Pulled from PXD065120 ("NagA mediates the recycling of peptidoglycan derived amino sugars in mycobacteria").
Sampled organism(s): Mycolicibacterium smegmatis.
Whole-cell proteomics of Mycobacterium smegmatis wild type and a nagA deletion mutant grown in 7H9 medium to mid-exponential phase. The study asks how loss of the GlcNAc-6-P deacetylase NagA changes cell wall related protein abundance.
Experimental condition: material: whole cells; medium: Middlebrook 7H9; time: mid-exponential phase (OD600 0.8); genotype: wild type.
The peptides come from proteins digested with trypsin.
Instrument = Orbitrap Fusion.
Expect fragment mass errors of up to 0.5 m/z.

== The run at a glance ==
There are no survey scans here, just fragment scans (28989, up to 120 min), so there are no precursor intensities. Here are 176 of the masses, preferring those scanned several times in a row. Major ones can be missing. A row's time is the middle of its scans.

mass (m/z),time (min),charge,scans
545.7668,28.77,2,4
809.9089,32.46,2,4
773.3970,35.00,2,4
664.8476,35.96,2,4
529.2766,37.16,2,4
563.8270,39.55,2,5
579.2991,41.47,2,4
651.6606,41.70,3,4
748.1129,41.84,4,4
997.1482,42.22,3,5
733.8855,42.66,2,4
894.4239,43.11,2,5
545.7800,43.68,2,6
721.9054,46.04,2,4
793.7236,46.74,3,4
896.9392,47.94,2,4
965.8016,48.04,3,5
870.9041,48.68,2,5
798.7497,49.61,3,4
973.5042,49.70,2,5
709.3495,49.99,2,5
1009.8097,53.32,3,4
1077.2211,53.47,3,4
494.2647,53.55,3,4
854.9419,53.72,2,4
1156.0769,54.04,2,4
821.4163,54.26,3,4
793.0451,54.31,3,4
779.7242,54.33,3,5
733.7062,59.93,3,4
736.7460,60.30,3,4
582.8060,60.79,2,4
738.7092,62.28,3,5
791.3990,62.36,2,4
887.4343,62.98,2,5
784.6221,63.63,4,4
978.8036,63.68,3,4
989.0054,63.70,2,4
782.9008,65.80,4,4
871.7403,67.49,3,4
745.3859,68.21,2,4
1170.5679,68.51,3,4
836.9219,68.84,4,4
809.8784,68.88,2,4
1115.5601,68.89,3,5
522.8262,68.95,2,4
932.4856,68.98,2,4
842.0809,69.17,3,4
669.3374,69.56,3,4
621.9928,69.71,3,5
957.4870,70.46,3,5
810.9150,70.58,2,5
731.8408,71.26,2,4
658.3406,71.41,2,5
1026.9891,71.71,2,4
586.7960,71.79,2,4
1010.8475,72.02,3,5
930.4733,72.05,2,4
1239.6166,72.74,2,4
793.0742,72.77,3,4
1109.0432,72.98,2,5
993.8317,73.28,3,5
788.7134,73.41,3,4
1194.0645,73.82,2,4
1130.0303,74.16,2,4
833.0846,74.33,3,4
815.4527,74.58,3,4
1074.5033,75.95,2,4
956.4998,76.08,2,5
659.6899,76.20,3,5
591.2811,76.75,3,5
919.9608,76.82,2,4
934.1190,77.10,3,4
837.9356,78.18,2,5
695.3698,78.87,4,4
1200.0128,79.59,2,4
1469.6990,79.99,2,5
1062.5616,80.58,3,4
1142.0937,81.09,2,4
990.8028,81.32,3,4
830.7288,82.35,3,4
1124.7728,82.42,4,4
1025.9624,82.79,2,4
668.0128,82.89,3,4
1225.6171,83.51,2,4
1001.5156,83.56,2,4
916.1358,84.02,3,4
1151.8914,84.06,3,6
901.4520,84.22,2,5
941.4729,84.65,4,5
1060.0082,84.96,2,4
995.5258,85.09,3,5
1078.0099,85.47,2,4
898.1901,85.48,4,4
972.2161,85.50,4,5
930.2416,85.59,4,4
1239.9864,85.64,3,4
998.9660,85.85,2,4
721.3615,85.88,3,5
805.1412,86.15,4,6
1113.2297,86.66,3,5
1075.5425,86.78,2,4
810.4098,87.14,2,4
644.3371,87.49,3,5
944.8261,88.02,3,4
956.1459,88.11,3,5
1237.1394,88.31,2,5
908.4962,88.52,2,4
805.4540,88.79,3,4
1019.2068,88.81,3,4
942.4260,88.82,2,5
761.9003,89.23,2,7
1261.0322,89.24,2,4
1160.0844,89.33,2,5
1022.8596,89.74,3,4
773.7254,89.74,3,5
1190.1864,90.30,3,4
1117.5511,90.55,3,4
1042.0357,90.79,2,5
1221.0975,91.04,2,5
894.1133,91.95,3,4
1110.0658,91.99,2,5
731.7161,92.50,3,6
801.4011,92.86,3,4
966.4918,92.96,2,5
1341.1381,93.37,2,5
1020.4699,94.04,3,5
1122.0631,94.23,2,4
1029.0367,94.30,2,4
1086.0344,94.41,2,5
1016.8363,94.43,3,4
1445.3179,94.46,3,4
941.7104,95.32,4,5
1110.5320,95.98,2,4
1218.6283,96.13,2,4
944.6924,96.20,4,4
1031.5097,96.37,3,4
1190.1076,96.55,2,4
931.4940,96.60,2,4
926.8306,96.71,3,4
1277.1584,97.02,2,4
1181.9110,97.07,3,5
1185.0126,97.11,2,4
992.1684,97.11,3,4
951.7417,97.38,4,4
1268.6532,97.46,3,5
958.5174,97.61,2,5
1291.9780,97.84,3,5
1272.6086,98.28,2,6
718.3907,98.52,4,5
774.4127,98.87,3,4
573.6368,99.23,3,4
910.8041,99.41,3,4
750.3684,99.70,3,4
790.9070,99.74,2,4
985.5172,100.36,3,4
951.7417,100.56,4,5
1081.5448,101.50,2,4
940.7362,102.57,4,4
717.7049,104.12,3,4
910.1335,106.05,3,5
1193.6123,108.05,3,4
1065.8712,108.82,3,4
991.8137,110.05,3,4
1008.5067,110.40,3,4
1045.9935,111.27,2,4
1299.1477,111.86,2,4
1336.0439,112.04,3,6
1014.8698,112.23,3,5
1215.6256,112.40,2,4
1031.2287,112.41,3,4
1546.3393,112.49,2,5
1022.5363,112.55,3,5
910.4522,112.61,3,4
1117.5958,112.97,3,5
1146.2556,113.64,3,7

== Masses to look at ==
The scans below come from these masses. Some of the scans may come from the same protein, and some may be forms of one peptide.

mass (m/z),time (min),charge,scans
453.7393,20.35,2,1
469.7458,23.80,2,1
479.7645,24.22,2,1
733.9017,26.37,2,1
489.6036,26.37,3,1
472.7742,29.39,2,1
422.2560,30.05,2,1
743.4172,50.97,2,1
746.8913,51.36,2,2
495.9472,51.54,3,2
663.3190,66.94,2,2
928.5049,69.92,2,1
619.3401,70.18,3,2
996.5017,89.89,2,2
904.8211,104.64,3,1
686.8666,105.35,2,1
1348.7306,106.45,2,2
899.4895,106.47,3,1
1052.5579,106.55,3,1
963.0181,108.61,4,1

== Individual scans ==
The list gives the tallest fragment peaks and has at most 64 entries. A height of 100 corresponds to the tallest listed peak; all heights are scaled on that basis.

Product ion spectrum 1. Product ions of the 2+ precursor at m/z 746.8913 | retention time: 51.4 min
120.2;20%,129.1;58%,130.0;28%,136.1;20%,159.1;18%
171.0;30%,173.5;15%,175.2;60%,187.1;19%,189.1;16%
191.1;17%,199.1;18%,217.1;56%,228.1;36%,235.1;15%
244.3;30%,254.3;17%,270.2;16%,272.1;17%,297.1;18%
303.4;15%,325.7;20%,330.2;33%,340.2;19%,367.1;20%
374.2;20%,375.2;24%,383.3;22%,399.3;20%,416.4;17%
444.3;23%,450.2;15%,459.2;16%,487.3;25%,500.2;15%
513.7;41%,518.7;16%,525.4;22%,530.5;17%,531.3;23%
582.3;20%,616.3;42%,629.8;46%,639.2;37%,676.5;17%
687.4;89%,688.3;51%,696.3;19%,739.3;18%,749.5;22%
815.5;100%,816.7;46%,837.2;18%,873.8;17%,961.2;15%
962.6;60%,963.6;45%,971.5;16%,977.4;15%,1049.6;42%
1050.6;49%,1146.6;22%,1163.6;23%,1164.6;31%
Marked peaks: y1 = 175.2 | y3 = 374.2 | y4 = 487.3 | y5 = 616.3 | y6 = 687.4 | y7 = 815.5 | y8 = 962.6 | y9 = 1049.6 | y9++ = 525.4 | y10 = 1163.6 | y10++ = 582.3 | y11++ = 639.2 | y12++ = 696.3 | b2 = 217.1 | b3 = 330.2 | b4 = 444.3 | b5 = 531.3 | y10-NH3 = 1146.6 | b2-H2O = 199.1 | a2 = 189.1 | imm F = 120.2 | y6 isotope = 688.3 | y8 isotope = 963.6
Best match: TDLNSFKAELAQR
Posterior probability: 99%

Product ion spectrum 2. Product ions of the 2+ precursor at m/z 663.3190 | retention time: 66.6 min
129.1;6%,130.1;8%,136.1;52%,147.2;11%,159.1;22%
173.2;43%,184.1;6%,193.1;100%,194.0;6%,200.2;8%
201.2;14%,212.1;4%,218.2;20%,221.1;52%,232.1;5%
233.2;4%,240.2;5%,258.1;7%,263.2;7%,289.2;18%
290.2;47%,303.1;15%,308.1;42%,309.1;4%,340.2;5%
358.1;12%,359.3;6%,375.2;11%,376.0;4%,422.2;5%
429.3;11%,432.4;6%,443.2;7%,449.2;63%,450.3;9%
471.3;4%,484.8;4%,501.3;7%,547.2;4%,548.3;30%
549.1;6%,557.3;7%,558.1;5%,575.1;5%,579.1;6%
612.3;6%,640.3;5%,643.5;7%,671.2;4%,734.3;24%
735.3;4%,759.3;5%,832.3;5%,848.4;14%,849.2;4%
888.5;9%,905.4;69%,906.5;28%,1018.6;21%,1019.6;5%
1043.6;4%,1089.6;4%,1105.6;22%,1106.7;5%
Marked peaks: y1 = 147.2 | y2 = 218.2 | y3 = 289.2 | y4 = 449.2 | y5 = 548.3 | y6 = 734.3 | y7 = 848.4 | y8 = 905.4 | y9 = 1018.6 | y10 = 1105.6 | b2 = 221.1 | b3 = 308.1 | y1-H2O = 129.1 | y1-NH3 = 130.1 | y2-H2O = 200.2 | y2-NH3 = 201.2 | y8-NH3 = 888.5 | b3-H2O = 290.2 | a2 = 193.1 | imm Y = 136.1 | imm W = 159.1 | y6 isotope = 735.3 | y7 isotope = 849.2 | y8 isotope = 906.5 | y10 isotope = 1106.7
Best match: GYSLGNWVC[+57.0215]AAK
Posterior probability: 99%

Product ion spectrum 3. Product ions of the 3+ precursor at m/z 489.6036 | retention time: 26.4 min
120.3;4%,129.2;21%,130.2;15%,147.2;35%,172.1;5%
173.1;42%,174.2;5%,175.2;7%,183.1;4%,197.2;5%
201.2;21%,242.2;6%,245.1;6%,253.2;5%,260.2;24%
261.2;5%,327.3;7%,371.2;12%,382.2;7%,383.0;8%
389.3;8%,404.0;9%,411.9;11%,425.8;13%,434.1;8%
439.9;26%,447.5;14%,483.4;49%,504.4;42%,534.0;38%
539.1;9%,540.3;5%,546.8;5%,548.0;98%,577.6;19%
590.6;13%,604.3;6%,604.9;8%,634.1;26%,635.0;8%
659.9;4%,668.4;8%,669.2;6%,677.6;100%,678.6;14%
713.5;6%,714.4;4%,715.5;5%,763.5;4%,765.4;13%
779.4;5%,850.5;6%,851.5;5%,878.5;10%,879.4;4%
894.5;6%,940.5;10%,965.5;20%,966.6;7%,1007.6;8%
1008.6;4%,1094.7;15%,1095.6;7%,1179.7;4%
Marked peaks: y1 = 147.2 | y2 = 260.2 | y3 = 389.3 | y4 = 504.4 | y8 = 940.5 | y10++ = 577.6 | y11++ = 634.1 | y12++ = 677.6 | b2 = 201.2 | b4 = 371.2 | b11++ = 604.3 | y1-H2O = 129.2 | y2-H2O = 242.2 | y12-H2O++ = 668.4 | b2-H2O = 183.1 | a2 = 173.1 | precursor-H2O+++ = 483.4
Best match: ISLGRPTTHDEIK
Posterior probability: 99%

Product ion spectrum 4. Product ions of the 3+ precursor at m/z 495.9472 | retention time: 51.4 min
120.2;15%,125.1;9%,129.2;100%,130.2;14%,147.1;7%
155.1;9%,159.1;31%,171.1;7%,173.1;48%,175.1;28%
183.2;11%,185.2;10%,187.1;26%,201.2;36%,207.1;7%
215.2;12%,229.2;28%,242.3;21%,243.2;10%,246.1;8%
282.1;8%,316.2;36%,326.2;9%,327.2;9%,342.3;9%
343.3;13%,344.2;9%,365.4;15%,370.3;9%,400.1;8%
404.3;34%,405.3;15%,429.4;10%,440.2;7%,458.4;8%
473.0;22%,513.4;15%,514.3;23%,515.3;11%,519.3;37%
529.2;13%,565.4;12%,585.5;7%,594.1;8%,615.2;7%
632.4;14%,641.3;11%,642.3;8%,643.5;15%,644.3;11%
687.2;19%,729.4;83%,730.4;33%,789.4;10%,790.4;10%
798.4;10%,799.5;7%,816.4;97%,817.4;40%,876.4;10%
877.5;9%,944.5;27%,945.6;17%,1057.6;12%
Marked peaks: y1 = 175.1 | y3 = 404.3 | y4 = 519.3 | y5 = 632.4 | y6 = 729.4 | y6++ = 365.4 | y7 = 816.4 | y8 = 944.5 | y8++ = 473.0 | y9 = 1057.6 | y9++ = 529.2 | y10++ = 594.1 | y11++ = 643.5 | y12++ = 687.2 | y12+++ = 458.4 | b2 = 201.2 | y7-H2O = 798.4 | b2-H2O = 183.2 | b3-H2O = 282.1 | b7-H2O++ = 370.3 | a2 = 173.1 | a5 = 514.3 | b4 or y11+++ = 429.4 | y6 isotope = 730.4 | y7 isotope = 817.4 | y8 isotope = 945.6
Best match: LSVELKSPLDTQR
Posterior probability: 99%

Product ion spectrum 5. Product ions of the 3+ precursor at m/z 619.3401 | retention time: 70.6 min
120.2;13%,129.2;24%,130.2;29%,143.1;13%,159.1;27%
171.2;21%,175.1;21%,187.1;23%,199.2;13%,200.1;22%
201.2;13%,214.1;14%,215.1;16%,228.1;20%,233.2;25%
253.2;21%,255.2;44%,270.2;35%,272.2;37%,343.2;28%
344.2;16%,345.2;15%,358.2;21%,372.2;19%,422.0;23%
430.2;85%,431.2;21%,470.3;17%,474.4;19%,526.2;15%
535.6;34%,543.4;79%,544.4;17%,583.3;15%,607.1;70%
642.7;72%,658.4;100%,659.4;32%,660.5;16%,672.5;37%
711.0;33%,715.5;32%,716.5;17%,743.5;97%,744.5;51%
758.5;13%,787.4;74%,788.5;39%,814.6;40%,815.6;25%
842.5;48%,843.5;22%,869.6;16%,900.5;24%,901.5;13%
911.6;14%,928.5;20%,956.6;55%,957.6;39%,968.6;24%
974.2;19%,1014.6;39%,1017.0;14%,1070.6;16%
Marked peaks: y1 = 175.1 | y2 = 272.2 | y3 = 343.2 | y4 = 430.2 | y5 = 543.4 | y6 = 658.4 | y7 = 787.4 | y8 = 900.5 | y9 = 1014.6 | b2 = 270.2 | b6 = 672.5 | b7 = 743.5 | b7++ = 372.2 | b8 = 842.5 | b8++ = 422.0 | b9 = 956.6 | b10++ = 535.6 | b2-NH3 = 253.2 | imm F = 120.2 | y4 isotope = 431.2 | y5 isotope = 544.4 | y6 isotope = 659.4 | b7 isotope = 744.5 | y7 isotope = 788.5 | b8 isotope = 843.5 | y8 isotope = 901.5 | b9 isotope = 957.6
Best match: LRPTFGAVNLEDISAPR
Posterior probability: 99%

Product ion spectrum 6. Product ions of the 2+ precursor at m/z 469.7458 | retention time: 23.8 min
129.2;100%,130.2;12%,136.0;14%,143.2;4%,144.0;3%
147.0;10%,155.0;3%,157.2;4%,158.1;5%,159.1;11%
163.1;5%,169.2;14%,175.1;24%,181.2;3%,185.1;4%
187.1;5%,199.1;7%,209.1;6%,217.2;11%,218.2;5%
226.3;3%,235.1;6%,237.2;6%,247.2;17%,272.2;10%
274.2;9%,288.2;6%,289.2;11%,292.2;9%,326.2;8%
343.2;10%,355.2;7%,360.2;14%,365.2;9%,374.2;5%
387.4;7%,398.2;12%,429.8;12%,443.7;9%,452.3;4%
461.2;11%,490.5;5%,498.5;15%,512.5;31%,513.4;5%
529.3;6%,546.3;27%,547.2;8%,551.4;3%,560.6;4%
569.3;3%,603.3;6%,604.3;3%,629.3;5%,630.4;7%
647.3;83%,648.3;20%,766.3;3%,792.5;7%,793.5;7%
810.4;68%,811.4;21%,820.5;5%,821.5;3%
Marked peaks: y1 = 175.1 | y2 = 289.2 | y3 = 360.2 | y4 = 546.3 | y5 = 647.3 | y6 = 810.4 | b2 = 292.2 | y1-H2O = 157.2 | y1-NH3 = 158.1 | y2-NH3 = 272.2 | y3-NH3 = 343.2 | y4-NH3 = 529.3 | y5-H2O = 629.3 | y5-NH3 = 630.4 | y6-H2O = 792.5 | b2-H2O = 274.2 | a3 = 365.2 | imm Y = 136.0 | imm W = 159.1 | y4 isotope = 547.2 | y5 isotope = 648.3 | y6 isotope = 811.4
Best match: KYTWANR
Posterior probability: 99%

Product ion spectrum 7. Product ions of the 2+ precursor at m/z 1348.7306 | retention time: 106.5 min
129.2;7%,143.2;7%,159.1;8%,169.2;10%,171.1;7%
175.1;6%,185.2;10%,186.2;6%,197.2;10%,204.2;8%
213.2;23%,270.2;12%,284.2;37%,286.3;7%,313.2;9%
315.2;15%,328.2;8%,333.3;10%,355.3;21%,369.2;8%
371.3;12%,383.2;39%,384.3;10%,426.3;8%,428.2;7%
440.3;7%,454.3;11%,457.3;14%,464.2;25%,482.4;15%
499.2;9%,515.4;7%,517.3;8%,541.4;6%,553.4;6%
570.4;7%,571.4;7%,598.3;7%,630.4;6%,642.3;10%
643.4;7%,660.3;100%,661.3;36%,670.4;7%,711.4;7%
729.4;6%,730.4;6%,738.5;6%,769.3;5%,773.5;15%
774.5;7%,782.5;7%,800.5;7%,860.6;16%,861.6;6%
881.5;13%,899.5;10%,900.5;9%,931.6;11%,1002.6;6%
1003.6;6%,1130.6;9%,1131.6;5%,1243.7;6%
Marked peaks: y2 = 204.2 | y3 = 333.3 | y4 = 464.2 | y6 = 660.3 | y7 = 773.5 | y8 = 860.6 | y9 = 931.6 | y10 = 1002.6 | y12 = 1130.6 | y13 = 1243.7 | b2 = 213.2 | b3 = 284.2 | b4 = 383.2 | b5 = 482.4 | b10 = 899.5 | y1-H2O = 129.2 | y3-H2O = 315.2 | y6-H2O = 642.3 | b10-H2O = 881.5 | a2 = 185.2 | a4 = 355.3 | a5 = 454.3 | a6 = 541.4 | a9 = 800.5 | b4 isotope = 384.3 | y6 isotope = 661.3 | y7 isotope = 774.5 | y8 isotope = 861.6 | y12 isotope = 1131.6
Best match: LVAVVSDGSAVLGLGDIGAAASLPVMEGK
Posterior probability: 99%

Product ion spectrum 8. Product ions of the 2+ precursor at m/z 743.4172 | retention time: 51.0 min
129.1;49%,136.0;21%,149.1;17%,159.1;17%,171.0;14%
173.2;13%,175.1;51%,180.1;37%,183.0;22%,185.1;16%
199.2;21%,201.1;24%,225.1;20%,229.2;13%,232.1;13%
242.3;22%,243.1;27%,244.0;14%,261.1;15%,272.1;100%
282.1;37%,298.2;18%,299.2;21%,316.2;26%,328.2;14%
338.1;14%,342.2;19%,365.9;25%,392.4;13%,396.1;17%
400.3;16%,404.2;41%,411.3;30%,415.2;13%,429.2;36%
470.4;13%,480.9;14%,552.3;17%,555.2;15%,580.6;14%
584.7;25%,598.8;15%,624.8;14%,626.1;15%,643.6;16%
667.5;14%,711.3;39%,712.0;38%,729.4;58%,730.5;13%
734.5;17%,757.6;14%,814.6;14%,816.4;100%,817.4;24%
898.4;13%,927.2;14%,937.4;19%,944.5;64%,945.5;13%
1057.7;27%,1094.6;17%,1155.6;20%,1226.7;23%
The same neutral mass as scan 4, in a different charge state and at about the same time. The peaks in common include scan 4's b2, y1, y3, y6, y7, y8, y9 and y11++.
Marked peaks: y1 = 175.1 | y3 = 404.2 | y6 = 729.4 | y7 = 816.4 | y8 = 944.5 | y9 = 1057.7 | y11++ = 643.6 | b2 = 201.1 | b4 = 429.2 | b7 = 757.6 | b3-H2O = 282.1 | a2 = 173.2 | a3 = 272.1 | a11 = 1155.6 | precursor-H2O++ = 734.5 | y6 isotope = 730.5 | y7 isotope = 817.4 | y8 isotope = 945.5
Best match: LSVELKSPLDTQR
Posterior probability: 99%

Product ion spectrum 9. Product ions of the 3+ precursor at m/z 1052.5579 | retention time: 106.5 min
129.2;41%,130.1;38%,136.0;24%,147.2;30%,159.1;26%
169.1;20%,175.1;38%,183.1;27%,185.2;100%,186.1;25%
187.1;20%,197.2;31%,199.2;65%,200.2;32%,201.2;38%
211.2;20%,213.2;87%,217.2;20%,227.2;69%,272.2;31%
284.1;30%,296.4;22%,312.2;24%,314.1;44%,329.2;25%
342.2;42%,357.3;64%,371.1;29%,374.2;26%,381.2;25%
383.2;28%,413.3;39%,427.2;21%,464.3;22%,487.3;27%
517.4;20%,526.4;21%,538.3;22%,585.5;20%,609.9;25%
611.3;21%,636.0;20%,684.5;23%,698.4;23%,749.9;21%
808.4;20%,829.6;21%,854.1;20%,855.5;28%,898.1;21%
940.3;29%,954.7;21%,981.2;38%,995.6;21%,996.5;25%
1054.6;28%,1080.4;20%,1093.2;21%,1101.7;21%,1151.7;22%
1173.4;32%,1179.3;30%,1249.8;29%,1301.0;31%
Marked peaks: y1 = 147.2 | y4 = 374.2 | y5 = 487.3 | y9 = 855.5 | y10 = 954.7 | y15++ = 698.4 | y21++ = 1080.4 | b2 = 213.2 | b3 = 342.2 | b4 = 413.3 | b5 = 526.4 | b18++ = 995.6 | b20++ = 1101.7 | y1-H2O = 129.2 | y4-NH3 = 357.3 | a2 = 185.2 | a3 = 314.1
Best match: VIEALDC[+57.0215]PVMHDDQHGTAIVVLAALLGAVK
Posterior probability: 90%

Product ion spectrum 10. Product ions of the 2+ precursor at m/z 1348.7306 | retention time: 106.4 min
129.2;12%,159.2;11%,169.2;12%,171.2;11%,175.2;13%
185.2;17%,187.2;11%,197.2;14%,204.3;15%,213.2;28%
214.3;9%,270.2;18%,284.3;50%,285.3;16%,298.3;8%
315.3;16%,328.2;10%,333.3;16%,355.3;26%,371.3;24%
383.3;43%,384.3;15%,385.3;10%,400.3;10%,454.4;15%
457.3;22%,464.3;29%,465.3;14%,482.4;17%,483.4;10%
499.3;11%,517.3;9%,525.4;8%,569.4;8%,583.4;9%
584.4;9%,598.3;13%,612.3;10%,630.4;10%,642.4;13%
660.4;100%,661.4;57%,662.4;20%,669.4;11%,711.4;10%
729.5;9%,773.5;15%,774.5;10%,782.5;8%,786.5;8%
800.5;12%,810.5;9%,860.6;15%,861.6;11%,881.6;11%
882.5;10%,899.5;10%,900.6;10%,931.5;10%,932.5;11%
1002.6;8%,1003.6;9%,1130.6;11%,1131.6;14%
Same precursor as scan 7 and at about the same time. Recurring here: that scan's y3, y4, y6, y7, y8, y9, y10 and y12.
Marked peaks: y2 = 204.3 | y3 = 333.3 | y4 = 464.3 | y6 = 660.4 | y7 = 773.5 | y8 = 860.6 | y9 = 931.5 | y10 = 1002.6 | y12 = 1130.6 | b2 = 213.2 | b3 = 284.3 | b4 = 383.3 | b5 = 482.4 | b6 = 569.4 | b10 = 899.5 | y1-H2O = 129.2 | y2-NH3 = 187.2 | y3-H2O = 315.3 | y6-H2O = 642.4 | b9-H2O = 810.5 | b10-H2O = 881.6 | a2 = 185.2 | a4 = 355.3 | a5 = 454.4 | a9 = 800.5 | b4 isotope = 384.3 | y6 isotope = 661.4 | y7 isotope = 774.5
Best match: LVAVVSDGSAVLGLGDIGAAASLPVMEGK
Posterior probability: 99%

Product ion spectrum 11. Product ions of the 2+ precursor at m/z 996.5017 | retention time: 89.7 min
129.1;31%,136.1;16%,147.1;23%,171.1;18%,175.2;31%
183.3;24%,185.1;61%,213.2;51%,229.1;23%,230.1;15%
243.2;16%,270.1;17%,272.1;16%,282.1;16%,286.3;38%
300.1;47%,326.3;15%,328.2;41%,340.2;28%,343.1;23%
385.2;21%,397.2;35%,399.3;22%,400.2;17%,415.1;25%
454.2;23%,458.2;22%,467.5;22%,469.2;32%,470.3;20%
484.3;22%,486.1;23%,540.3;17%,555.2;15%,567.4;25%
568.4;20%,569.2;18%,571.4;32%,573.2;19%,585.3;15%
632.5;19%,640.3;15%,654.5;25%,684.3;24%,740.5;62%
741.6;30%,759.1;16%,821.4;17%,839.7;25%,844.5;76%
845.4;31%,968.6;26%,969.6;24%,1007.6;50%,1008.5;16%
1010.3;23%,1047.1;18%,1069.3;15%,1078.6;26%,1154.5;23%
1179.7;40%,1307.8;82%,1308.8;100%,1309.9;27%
Marked peaks: y1 = 147.1 | y6 = 632.5 | y8 = 844.5 | y9 = 1007.6 | y10 = 1078.6 | y11 = 1179.7 | b2 = 213.2 | b3 = 328.2 | b5 = 540.3 | y1-H2O = 129.1 | y2-NH3 = 243.2 | a2 = 185.1 | imm Y = 136.1 | y8 isotope = 845.4 | y9 isotope = 1008.5
Best match: VIDPDSWTAYPDTATVLK
Posterior probability: 99%

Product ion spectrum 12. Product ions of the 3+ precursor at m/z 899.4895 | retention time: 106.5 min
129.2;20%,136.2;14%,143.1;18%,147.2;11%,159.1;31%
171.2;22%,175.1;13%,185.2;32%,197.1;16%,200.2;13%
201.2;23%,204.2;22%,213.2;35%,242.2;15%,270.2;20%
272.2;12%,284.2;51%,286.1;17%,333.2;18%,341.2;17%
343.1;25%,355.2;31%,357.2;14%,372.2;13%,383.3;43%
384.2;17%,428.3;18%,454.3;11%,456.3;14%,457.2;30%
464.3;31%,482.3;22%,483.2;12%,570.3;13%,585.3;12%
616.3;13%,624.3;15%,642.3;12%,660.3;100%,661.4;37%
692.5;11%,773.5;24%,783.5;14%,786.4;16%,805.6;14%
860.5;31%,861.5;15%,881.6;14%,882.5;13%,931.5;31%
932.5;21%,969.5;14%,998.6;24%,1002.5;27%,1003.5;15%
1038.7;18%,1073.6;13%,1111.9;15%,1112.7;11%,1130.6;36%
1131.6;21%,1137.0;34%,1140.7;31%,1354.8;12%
The same neutral mass as scan 7, at another charge and at about the same time. Recurring here: scan 7's y3, y4, y6, y7, y8, y9, y10 and y12.
Marked peaks: y1 = 147.2 | y2 = 204.2 | y3 = 333.2 | y4 = 464.3 | y6 = 660.3 | y7 = 773.5 | y8 = 860.5 | y9 = 931.5 | y10 = 1002.5 | y11 = 1073.6 | y12 = 1130.6 | b2 = 213.2 | b3 = 284.2 | b4 = 383.3 | b5 = 482.3 | b11 = 998.6 | y1-H2O = 129.2 | y6-H2O = 642.3 | y21-H2O++ = 969.5 | b10-H2O = 881.6 | a2 = 185.2 | a13 = 1140.7 | y6 isotope = 661.4 | y8 isotope = 861.5 | y9 isotope = 932.5 | y10 isotope = 1003.5 | y12 isotope = 1131.6
Best match: LVAVVSDGSAVLGLGDIGAAASLPVMEGK
Posterior probability: 99%

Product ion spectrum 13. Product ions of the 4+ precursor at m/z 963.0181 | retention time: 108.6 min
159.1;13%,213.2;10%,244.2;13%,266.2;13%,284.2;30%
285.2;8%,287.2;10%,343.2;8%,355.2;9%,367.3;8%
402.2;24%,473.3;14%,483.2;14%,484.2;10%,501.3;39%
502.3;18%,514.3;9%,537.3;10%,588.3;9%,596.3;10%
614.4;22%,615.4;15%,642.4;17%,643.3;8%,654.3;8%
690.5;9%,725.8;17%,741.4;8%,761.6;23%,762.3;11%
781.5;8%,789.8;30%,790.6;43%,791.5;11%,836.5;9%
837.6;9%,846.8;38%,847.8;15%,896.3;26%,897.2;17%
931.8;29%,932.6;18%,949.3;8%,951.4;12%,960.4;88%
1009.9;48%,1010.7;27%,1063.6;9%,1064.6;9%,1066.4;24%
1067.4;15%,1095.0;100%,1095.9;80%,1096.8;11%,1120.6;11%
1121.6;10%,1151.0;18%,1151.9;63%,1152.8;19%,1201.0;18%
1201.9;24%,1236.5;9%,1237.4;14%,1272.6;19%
Marked peaks: y2 = 284.2 | y4 = 514.3 | y6 = 642.4 | y7 = 741.4 | y17++ = 846.8 | y18++ = 896.3 | y19++ = 931.8 | y20++ = 960.4 | y21++ = 1009.9 | y22++ = 1066.4 | y23++ = 1095.0 | y25++ = 1201.0 | y26++ = 1236.5 | b2 = 159.1 | b3 = 287.2 | b4 = 402.2 | b5 = 501.3 | b6 = 614.4 | y2-H2O = 266.2 | b5-H2O = 483.2 | a5 = 473.3 | y15++ or b7 = 761.6 | y6 isotope = 643.3
Best match: SAQDVIFTSGATEAAVLGLVGAVLGASGRPNVVVGATEHK
Posterior probability: 99%

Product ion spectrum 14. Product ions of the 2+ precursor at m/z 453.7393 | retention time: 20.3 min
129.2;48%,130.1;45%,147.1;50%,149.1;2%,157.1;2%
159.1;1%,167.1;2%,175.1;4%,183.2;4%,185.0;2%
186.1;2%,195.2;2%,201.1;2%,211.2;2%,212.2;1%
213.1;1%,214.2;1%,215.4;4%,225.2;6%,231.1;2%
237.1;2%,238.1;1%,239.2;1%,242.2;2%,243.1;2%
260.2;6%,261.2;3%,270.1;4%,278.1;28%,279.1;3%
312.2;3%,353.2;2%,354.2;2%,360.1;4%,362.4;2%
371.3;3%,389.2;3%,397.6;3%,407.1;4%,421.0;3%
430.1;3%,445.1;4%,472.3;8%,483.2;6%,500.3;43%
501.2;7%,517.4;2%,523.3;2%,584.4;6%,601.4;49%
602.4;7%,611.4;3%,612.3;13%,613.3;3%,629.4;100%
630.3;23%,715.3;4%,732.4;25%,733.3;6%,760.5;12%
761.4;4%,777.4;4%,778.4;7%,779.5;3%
Marked peaks: y1 = 147.1 | y2 = 278.1 | b3 = 371.3 | b4 = 500.3 | b5 = 629.4 | b6 = 760.5 | y2-H2O = 260.2 | y3-H2O = 389.2 | b3-H2O = 353.2 | b4-NH3 = 483.2 | b5-H2O = 611.4 | b5-NH3 = 612.3 | a1 = 129.2 | a2 = 242.2 | a5 = 601.4 | y6-H2O or a6 = 732.4 | b4 isotope = 501.2 | b5-NH3 isotope = 613.3 | b5 isotope = 630.3 | b6 isotope = 761.4
Best match: RITEEMK
Posterior probability: 99%

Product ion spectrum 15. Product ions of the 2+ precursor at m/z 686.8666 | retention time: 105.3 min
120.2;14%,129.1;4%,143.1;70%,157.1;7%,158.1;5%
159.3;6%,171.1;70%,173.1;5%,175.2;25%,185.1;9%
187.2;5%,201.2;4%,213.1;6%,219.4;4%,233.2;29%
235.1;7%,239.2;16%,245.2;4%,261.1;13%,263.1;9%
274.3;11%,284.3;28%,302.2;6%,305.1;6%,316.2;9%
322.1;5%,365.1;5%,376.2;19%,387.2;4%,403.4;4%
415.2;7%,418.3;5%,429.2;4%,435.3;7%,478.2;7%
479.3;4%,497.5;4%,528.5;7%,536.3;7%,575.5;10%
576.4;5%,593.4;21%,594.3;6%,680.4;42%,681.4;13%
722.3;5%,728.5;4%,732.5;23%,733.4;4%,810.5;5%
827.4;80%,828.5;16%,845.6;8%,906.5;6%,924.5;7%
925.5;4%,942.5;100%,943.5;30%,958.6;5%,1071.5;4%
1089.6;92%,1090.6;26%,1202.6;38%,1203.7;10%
Marked peaks: y1 = 175.2 | y2 = 322.1 | y3 = 435.3 | y4 = 536.3 | y5 = 593.4 | y6 = 680.4 | y7 = 827.4 | y8 = 942.5 | y9 = 1089.6 | y10 = 1202.6 | b2 = 171.1 | b3 = 284.3 | y1-H2O = 157.1 | y2-NH3 = 305.1 | y3-NH3 = 418.3 | y5-H2O = 575.5 | y7-NH3 = 810.5 | y8-H2O = 924.5 | y9-H2O = 1071.5 | a2 = 143.1 | a4 = 403.4 | imm F = 120.2 | y5 isotope = 594.3 | y6 isotope = 681.4 | y7 isotope = 828.5 | y8 isotope = 943.5 | y9 isotope = 1090.6 | y10 isotope = 1203.7
Best match: AVLFDFSGTLFR
Posterior probability: 99%

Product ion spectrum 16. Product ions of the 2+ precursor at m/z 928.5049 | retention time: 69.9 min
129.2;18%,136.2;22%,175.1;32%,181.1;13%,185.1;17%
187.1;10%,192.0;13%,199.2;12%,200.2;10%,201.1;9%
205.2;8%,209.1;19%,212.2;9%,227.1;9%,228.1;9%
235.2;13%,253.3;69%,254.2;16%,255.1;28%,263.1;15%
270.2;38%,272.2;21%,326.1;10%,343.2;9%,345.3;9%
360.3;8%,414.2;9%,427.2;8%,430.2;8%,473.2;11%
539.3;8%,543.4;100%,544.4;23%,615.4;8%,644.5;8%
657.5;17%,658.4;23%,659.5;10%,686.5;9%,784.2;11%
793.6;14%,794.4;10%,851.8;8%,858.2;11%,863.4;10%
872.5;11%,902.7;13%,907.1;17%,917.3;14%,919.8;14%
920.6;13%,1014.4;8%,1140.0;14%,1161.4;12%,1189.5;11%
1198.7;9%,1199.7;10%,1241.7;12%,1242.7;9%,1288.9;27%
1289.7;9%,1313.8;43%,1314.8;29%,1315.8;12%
The same neutral mass as scan 5, in a different charge state. Recurring here: scan 5's b2, y1, y2, y3, y4, y5, y6 and y9.
Marked peaks: y1 = 175.1 | y2 = 272.2 | y3 = 343.2 | y4 = 430.2 | y5 = 543.4 | y6 = 658.4 | y9 = 1014.4 | y12 = 1241.7 | b2 = 270.2 | b5 = 615.4 | b11 = 1198.7 | b12 = 1313.8 | b12++ = 657.5 | b2-NH3 = 253.3 | a6 = 644.5 | precursor-H2O++ = 919.8 | y5 isotope = 544.4 | y6 isotope = 659.5 | y12 isotope = 1242.7 | b12 isotope = 1314.8
Best match: LRPTFGAVNLEDISAPR
Posterior probability: 99%

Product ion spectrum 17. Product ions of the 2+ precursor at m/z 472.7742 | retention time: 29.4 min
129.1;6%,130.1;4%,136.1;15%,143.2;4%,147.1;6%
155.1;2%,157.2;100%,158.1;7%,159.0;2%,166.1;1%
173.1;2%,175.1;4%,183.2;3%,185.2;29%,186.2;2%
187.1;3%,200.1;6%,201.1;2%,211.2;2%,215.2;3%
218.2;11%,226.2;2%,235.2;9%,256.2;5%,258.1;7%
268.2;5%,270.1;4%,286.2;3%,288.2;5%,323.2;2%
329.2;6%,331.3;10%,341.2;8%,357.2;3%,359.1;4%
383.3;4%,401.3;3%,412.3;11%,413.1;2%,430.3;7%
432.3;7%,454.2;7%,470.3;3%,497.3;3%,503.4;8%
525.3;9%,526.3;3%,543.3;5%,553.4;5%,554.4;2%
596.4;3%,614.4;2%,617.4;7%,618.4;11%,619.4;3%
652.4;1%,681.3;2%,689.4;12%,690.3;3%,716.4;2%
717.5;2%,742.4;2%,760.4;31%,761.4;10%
Marked peaks: y1 = 147.1 | y2 = 218.2 | y3 = 331.3 | y4 = 432.3 | y5 = 503.4 | y6 = 618.4 | y7 = 689.4 | y8 = 760.4 | b2 = 185.2 | b3 = 256.2 | y1-H2O = 129.1 | y2-H2O = 200.1 | b7-H2O = 596.4 | a2 = 157.2 | y6 isotope = 619.4 | y7 isotope = 690.3 | y8 isotope = 761.4
Best match: AIAADATLAK
Posterior probability: 99%

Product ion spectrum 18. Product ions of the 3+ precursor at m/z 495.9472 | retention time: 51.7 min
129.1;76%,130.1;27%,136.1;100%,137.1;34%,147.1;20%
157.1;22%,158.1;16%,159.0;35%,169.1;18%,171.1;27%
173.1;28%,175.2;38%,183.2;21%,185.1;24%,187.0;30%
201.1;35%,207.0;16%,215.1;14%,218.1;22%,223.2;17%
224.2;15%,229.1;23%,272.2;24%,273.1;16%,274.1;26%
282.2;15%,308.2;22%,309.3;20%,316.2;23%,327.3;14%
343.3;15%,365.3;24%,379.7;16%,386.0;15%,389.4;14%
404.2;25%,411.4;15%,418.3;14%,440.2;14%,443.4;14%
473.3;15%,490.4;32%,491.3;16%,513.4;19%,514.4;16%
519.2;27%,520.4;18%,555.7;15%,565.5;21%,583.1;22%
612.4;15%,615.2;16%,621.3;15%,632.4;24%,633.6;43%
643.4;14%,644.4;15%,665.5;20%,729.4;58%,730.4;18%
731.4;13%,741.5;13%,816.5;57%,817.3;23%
The same precursor as scan 4 and at about the same time. Shared peaks include scan 4's y1, y3, y4, y5, y6, y6++, y7 and y11++.
Marked peaks: y1 = 175.2 | y3 = 404.2 | y4 = 519.2 | y5 = 632.4 | y6 = 729.4 | y6++ = 365.3 | y7 = 816.5 | y11++ = 643.4 | b2 = 201.1 | b7++ = 379.7 | y1-H2O = 157.1 | b3-H2O = 282.2 | a2 = 173.1 | a3 = 272.2 | precursor-H2O+++ = 490.4 | y6 isotope = 730.4 | y7 isotope = 817.3
Best match: LSVELKSPLDTQR
Posterior probability: 99%

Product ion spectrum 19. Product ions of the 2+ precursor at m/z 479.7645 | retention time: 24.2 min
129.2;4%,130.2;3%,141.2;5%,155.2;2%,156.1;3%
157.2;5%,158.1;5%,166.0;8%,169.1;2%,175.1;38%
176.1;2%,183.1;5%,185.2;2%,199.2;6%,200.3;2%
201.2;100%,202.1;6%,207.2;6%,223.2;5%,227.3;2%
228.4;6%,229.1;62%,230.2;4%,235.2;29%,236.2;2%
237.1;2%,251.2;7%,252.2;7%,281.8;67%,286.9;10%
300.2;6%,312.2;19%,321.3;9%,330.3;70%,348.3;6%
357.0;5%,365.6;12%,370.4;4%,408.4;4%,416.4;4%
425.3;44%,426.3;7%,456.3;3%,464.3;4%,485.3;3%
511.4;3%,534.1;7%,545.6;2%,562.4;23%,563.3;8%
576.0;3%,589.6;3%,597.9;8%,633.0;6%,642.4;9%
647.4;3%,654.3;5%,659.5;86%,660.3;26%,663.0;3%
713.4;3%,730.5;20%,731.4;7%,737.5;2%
Marked peaks: y1 = 175.1 | y2 = 312.2 | y3 = 425.3 | y4 = 562.4 | y4++ = 281.8 | y5 = 659.5 | y5++ = 330.3 | y6 = 730.5 | y6++ = 365.6 | b2 = 229.1 | b3 = 300.2 | b6 = 647.4 | y1-H2O = 157.2 | y5-NH3 = 642.4 | y6-NH3 = 713.4 | a2 = 201.2 | y3 isotope = 426.3 | y4 isotope = 563.3 | y5 isotope = 660.3 | y6 isotope = 731.4
Best match: DLAPHLHR
Posterior probability: 99%

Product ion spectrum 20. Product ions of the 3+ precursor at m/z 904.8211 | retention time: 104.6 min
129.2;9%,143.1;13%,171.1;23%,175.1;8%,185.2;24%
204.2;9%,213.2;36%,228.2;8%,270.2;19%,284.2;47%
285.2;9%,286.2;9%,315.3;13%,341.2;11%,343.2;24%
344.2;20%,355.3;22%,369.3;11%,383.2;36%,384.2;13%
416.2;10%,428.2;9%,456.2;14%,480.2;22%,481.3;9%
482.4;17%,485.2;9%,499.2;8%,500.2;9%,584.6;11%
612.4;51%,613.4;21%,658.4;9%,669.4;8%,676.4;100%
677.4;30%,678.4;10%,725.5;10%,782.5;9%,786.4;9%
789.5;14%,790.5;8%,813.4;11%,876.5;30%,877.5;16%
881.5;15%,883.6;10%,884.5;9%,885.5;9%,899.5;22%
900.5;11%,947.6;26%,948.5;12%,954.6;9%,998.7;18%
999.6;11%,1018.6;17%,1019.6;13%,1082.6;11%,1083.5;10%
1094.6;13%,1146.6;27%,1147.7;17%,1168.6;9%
Compared with scan 12, this peptide measures about 15.99 Da heavier. Recurring here: scan 12's b2, b3, b4, b5, b11 and y2. Shifted by that mass: scan 12's y4 to 480.2, y6 to 676.4, y7 to 789.5, y8 to 876.5, y9 to 947.6.
Marked peaks: y2 = 204.2 | y4 = 480.2 | y6 = 676.4 | y7 = 789.5 | y8 = 876.5 | y9 = 947.6 | y10 = 1018.6 | y12 = 1146.6 | b2 = 213.2 | b3 = 284.2 | b4 = 383.2 | b5 = 482.4 | b10 = 899.5 | b11 = 998.7 | b13 = 1168.6 | b20++ = 883.6 | y1-H2O = 129.2 | b10-H2O = 881.5 | a2 = 185.2 | a4 = 355.3 | b4 isotope = 384.2 | y4 isotope = 481.3 | y6 isotope = 677.4 | y7 isotope = 790.5 | y8 isotope = 877.5 | b10 isotope = 900.5 | y9 isotope = 948.5 | b11 isotope = 999.6 | y10 isotope = 1019.6 | y12 isotope = 1147.7
Best match: LVAVVSDGSAVLGLGDIGAAASLPVM[+15.9949]EGK
Posterior probability: 99%

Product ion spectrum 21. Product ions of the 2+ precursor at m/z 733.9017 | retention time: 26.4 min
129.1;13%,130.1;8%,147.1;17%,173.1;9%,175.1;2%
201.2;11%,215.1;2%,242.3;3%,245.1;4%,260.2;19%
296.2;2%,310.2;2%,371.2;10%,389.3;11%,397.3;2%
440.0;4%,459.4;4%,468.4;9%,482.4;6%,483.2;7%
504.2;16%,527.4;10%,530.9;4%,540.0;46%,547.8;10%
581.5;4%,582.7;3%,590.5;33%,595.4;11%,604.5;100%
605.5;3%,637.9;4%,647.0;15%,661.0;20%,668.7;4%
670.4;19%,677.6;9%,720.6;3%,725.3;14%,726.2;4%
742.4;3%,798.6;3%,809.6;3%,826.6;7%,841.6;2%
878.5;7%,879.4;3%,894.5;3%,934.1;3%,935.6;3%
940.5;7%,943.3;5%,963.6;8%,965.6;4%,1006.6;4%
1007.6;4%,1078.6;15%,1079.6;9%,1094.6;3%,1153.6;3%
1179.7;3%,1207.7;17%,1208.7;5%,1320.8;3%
The same neutral mass as scan 3, at another charge and at about the same time. Recurring here: scan 3's b4, b11++, y1, y2, y3, y4, y8 and y12++.
Marked peaks: y1 = 147.1 | y2 = 260.2 | y3 = 389.3 | y4 = 504.2 | y6 = 742.4 | y8 = 940.5 | y10 = 1153.6 | y12++ = 677.6 | b2 = 201.2 | b4 = 371.2 | b5 = 527.4 | b8 = 826.6 | b9 = 963.6 | b10 = 1078.6 | b11 = 1207.7 | b11++ = 604.5 | b12 = 1320.8 | b12++ = 661.0 | y1-H2O = 129.1 | y2-H2O = 242.3 | b3-H2O = 296.2 | b8-NH3 = 809.6 | b11-H2O++ = 595.4 | a2 = 173.1 | a8 = 798.6 | a9 = 935.6 | a11 = 1179.7 | b10++ or y9-H2O++ = 540.0 | b11 isotope = 1208.7
Best match: ISLGRPTTHDEIK
Posterior probability: 99%

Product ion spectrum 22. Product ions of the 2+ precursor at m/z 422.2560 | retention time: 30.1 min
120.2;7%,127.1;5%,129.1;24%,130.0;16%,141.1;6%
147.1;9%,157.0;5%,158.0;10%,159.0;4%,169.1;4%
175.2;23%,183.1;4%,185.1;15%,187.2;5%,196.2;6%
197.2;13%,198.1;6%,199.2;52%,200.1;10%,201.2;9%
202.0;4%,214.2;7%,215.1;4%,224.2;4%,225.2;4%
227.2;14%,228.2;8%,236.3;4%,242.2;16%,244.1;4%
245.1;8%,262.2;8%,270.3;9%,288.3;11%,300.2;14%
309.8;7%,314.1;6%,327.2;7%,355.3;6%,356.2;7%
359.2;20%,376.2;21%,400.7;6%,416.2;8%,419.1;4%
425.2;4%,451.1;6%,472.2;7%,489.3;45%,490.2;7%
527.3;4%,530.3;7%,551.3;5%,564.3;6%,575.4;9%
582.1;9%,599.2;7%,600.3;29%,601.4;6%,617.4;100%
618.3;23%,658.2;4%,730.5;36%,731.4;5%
Marked peaks: y1 = 175.2 | y2 = 262.2 | y3 = 376.2 | y4 = 489.3 | y5 = 617.4 | y6 = 730.5 | b2 = 227.2 | b3 = 355.3 | y2-H2O = 244.1 | y3-NH3 = 359.2 | y5-NH3 = 600.3 | b5-H2O = 564.3 | a2 = 199.2 | a3 = 327.2 | y2-NH3 or y4++ = 245.1 | y4 isotope = 490.2 | y5-NH3 isotope = 601.4 | y5 isotope = 618.3 | y6 isotope = 731.4
Best match: ILQINSR
Posterior probability: 99%

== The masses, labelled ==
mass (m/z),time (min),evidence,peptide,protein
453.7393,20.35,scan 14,RITEEMK,Malate dehydrogenase (Oxaloacetate decarboxylating) (I7G6R7)
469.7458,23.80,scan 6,KYTWANR,Malate dehydrogenase (Oxaloacetate decarboxylating) (I7G6R7)
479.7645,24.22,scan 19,DLAPHLHR,"HAD-superfamily hydrolase subfamily IA, variant 3 (I7G2Y9)"
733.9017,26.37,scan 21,ISLGRPTTHDEIK,"NifS-like class-V aminotransferase, probable cysteine desulfurase (I7FFP2)"
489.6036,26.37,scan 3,ISLGRPTTHDEIK,"NifS-like class-V aminotransferase, probable cysteine desulfurase (I7FFP2)"
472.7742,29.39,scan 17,AIAADATLAK,Malate dehydrogenase (Oxaloacetate decarboxylating) (I7G6R7)
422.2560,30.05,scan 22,ILQINSR,"LYZ of Gallus gallus, a contaminant"
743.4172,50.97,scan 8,LSVELKSPLDTQR,Malate dehydrogenase (Oxaloacetate decarboxylating) (I7G6R7)
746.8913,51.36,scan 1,TDLNSFKAELAQR,Malate dehydrogenase (Oxaloacetate decarboxylating) (I7G6R7)
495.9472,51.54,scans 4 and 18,LSVELKSPLDTQR,Malate dehydrogenase (Oxaloacetate decarboxylating) (I7G6R7)
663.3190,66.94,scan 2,GYSLGNWVC[+57.0215]AAK,"LYZ of Gallus gallus, a contaminant"
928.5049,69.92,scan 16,LRPTFGAVNLEDISAPR,Malate dehydrogenase (Oxaloacetate decarboxylating) (I7G6R7)
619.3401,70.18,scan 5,LRPTFGAVNLEDISAPR,Malate dehydrogenase (Oxaloacetate decarboxylating) (I7G6R7)
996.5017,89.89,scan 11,VIDPDSWTAYPDTATVLK,"HAD-superfamily hydrolase subfamily IA, variant 3 (I7G2Y9)"
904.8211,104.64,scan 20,LVAVVSDGSAVLGLGDIGAAASLPVM[+15.9949]EGK,Malate dehydrogenase (Oxaloacetate decarboxylating) (I7G6R7)
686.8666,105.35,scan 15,AVLFDFSGTLFR,"HAD-superfamily hydrolase subfamily IA, variant 3 (I7G2Y9)"
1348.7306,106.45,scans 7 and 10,LVAVVSDGSAVLGLGDIGAAASLPVMEGK,Malate dehydrogenase (Oxaloacetate decarboxylating) (I7G6R7)
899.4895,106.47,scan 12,LVAVVSDGSAVLGLGDIGAAASLPVMEGK,Malate dehydrogenase (Oxaloacetate decarboxylating) (I7G6R7)
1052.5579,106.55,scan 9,VIEALDC[+57.0215]PVMHDDQHGTAIVVLAALLGAVK,Malate dehydrogenase (Oxaloacetate decarboxylating) (I7G6R7)
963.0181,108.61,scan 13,SAQDVIFTSGATEAAVLGLVGAVLGASGRPNVVVGATEHK,"NifS-like class-V aminotransferase, probable cysteine desulfurase (I7FFP2)"

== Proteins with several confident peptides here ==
- Scans 1, 4, 5, 6, 7, 8, 9, 10, 12, 14, 16, 17, 18 and 20: 8 peptides of Malate dehydrogenase (Oxaloacetate decarboxylating) (MSMEI_4928, I7G6R7). These scans cover residues 26-38, 54-99, 131-147, 155-184, 233-245 and 340-346 of its 389 residues.
- Scans 2 and 22: 2 peptides of Lysozyme C (LYZ, P00698, Gallus gallus), a common contaminant. These scans cover residues 40-51 and 73-79 of its 147 residues.
- Scans 3, 13 and 21: 2 peptides of NifS-like class-V aminotransferase, probable cysteine desulfurase (MSMEI_1207, I7FFP2). These scans cover residues 59-98 and 350-362 of its 386 residues.
- Scans 11, 15 and 19: 3 peptides of HAD-superfamily hydrolase subfamily IA, variant 3 (MSMEI_1046, I7G2Y9). These scans cover residues 26-37, 89-96 and 120-137 of its 248 residues.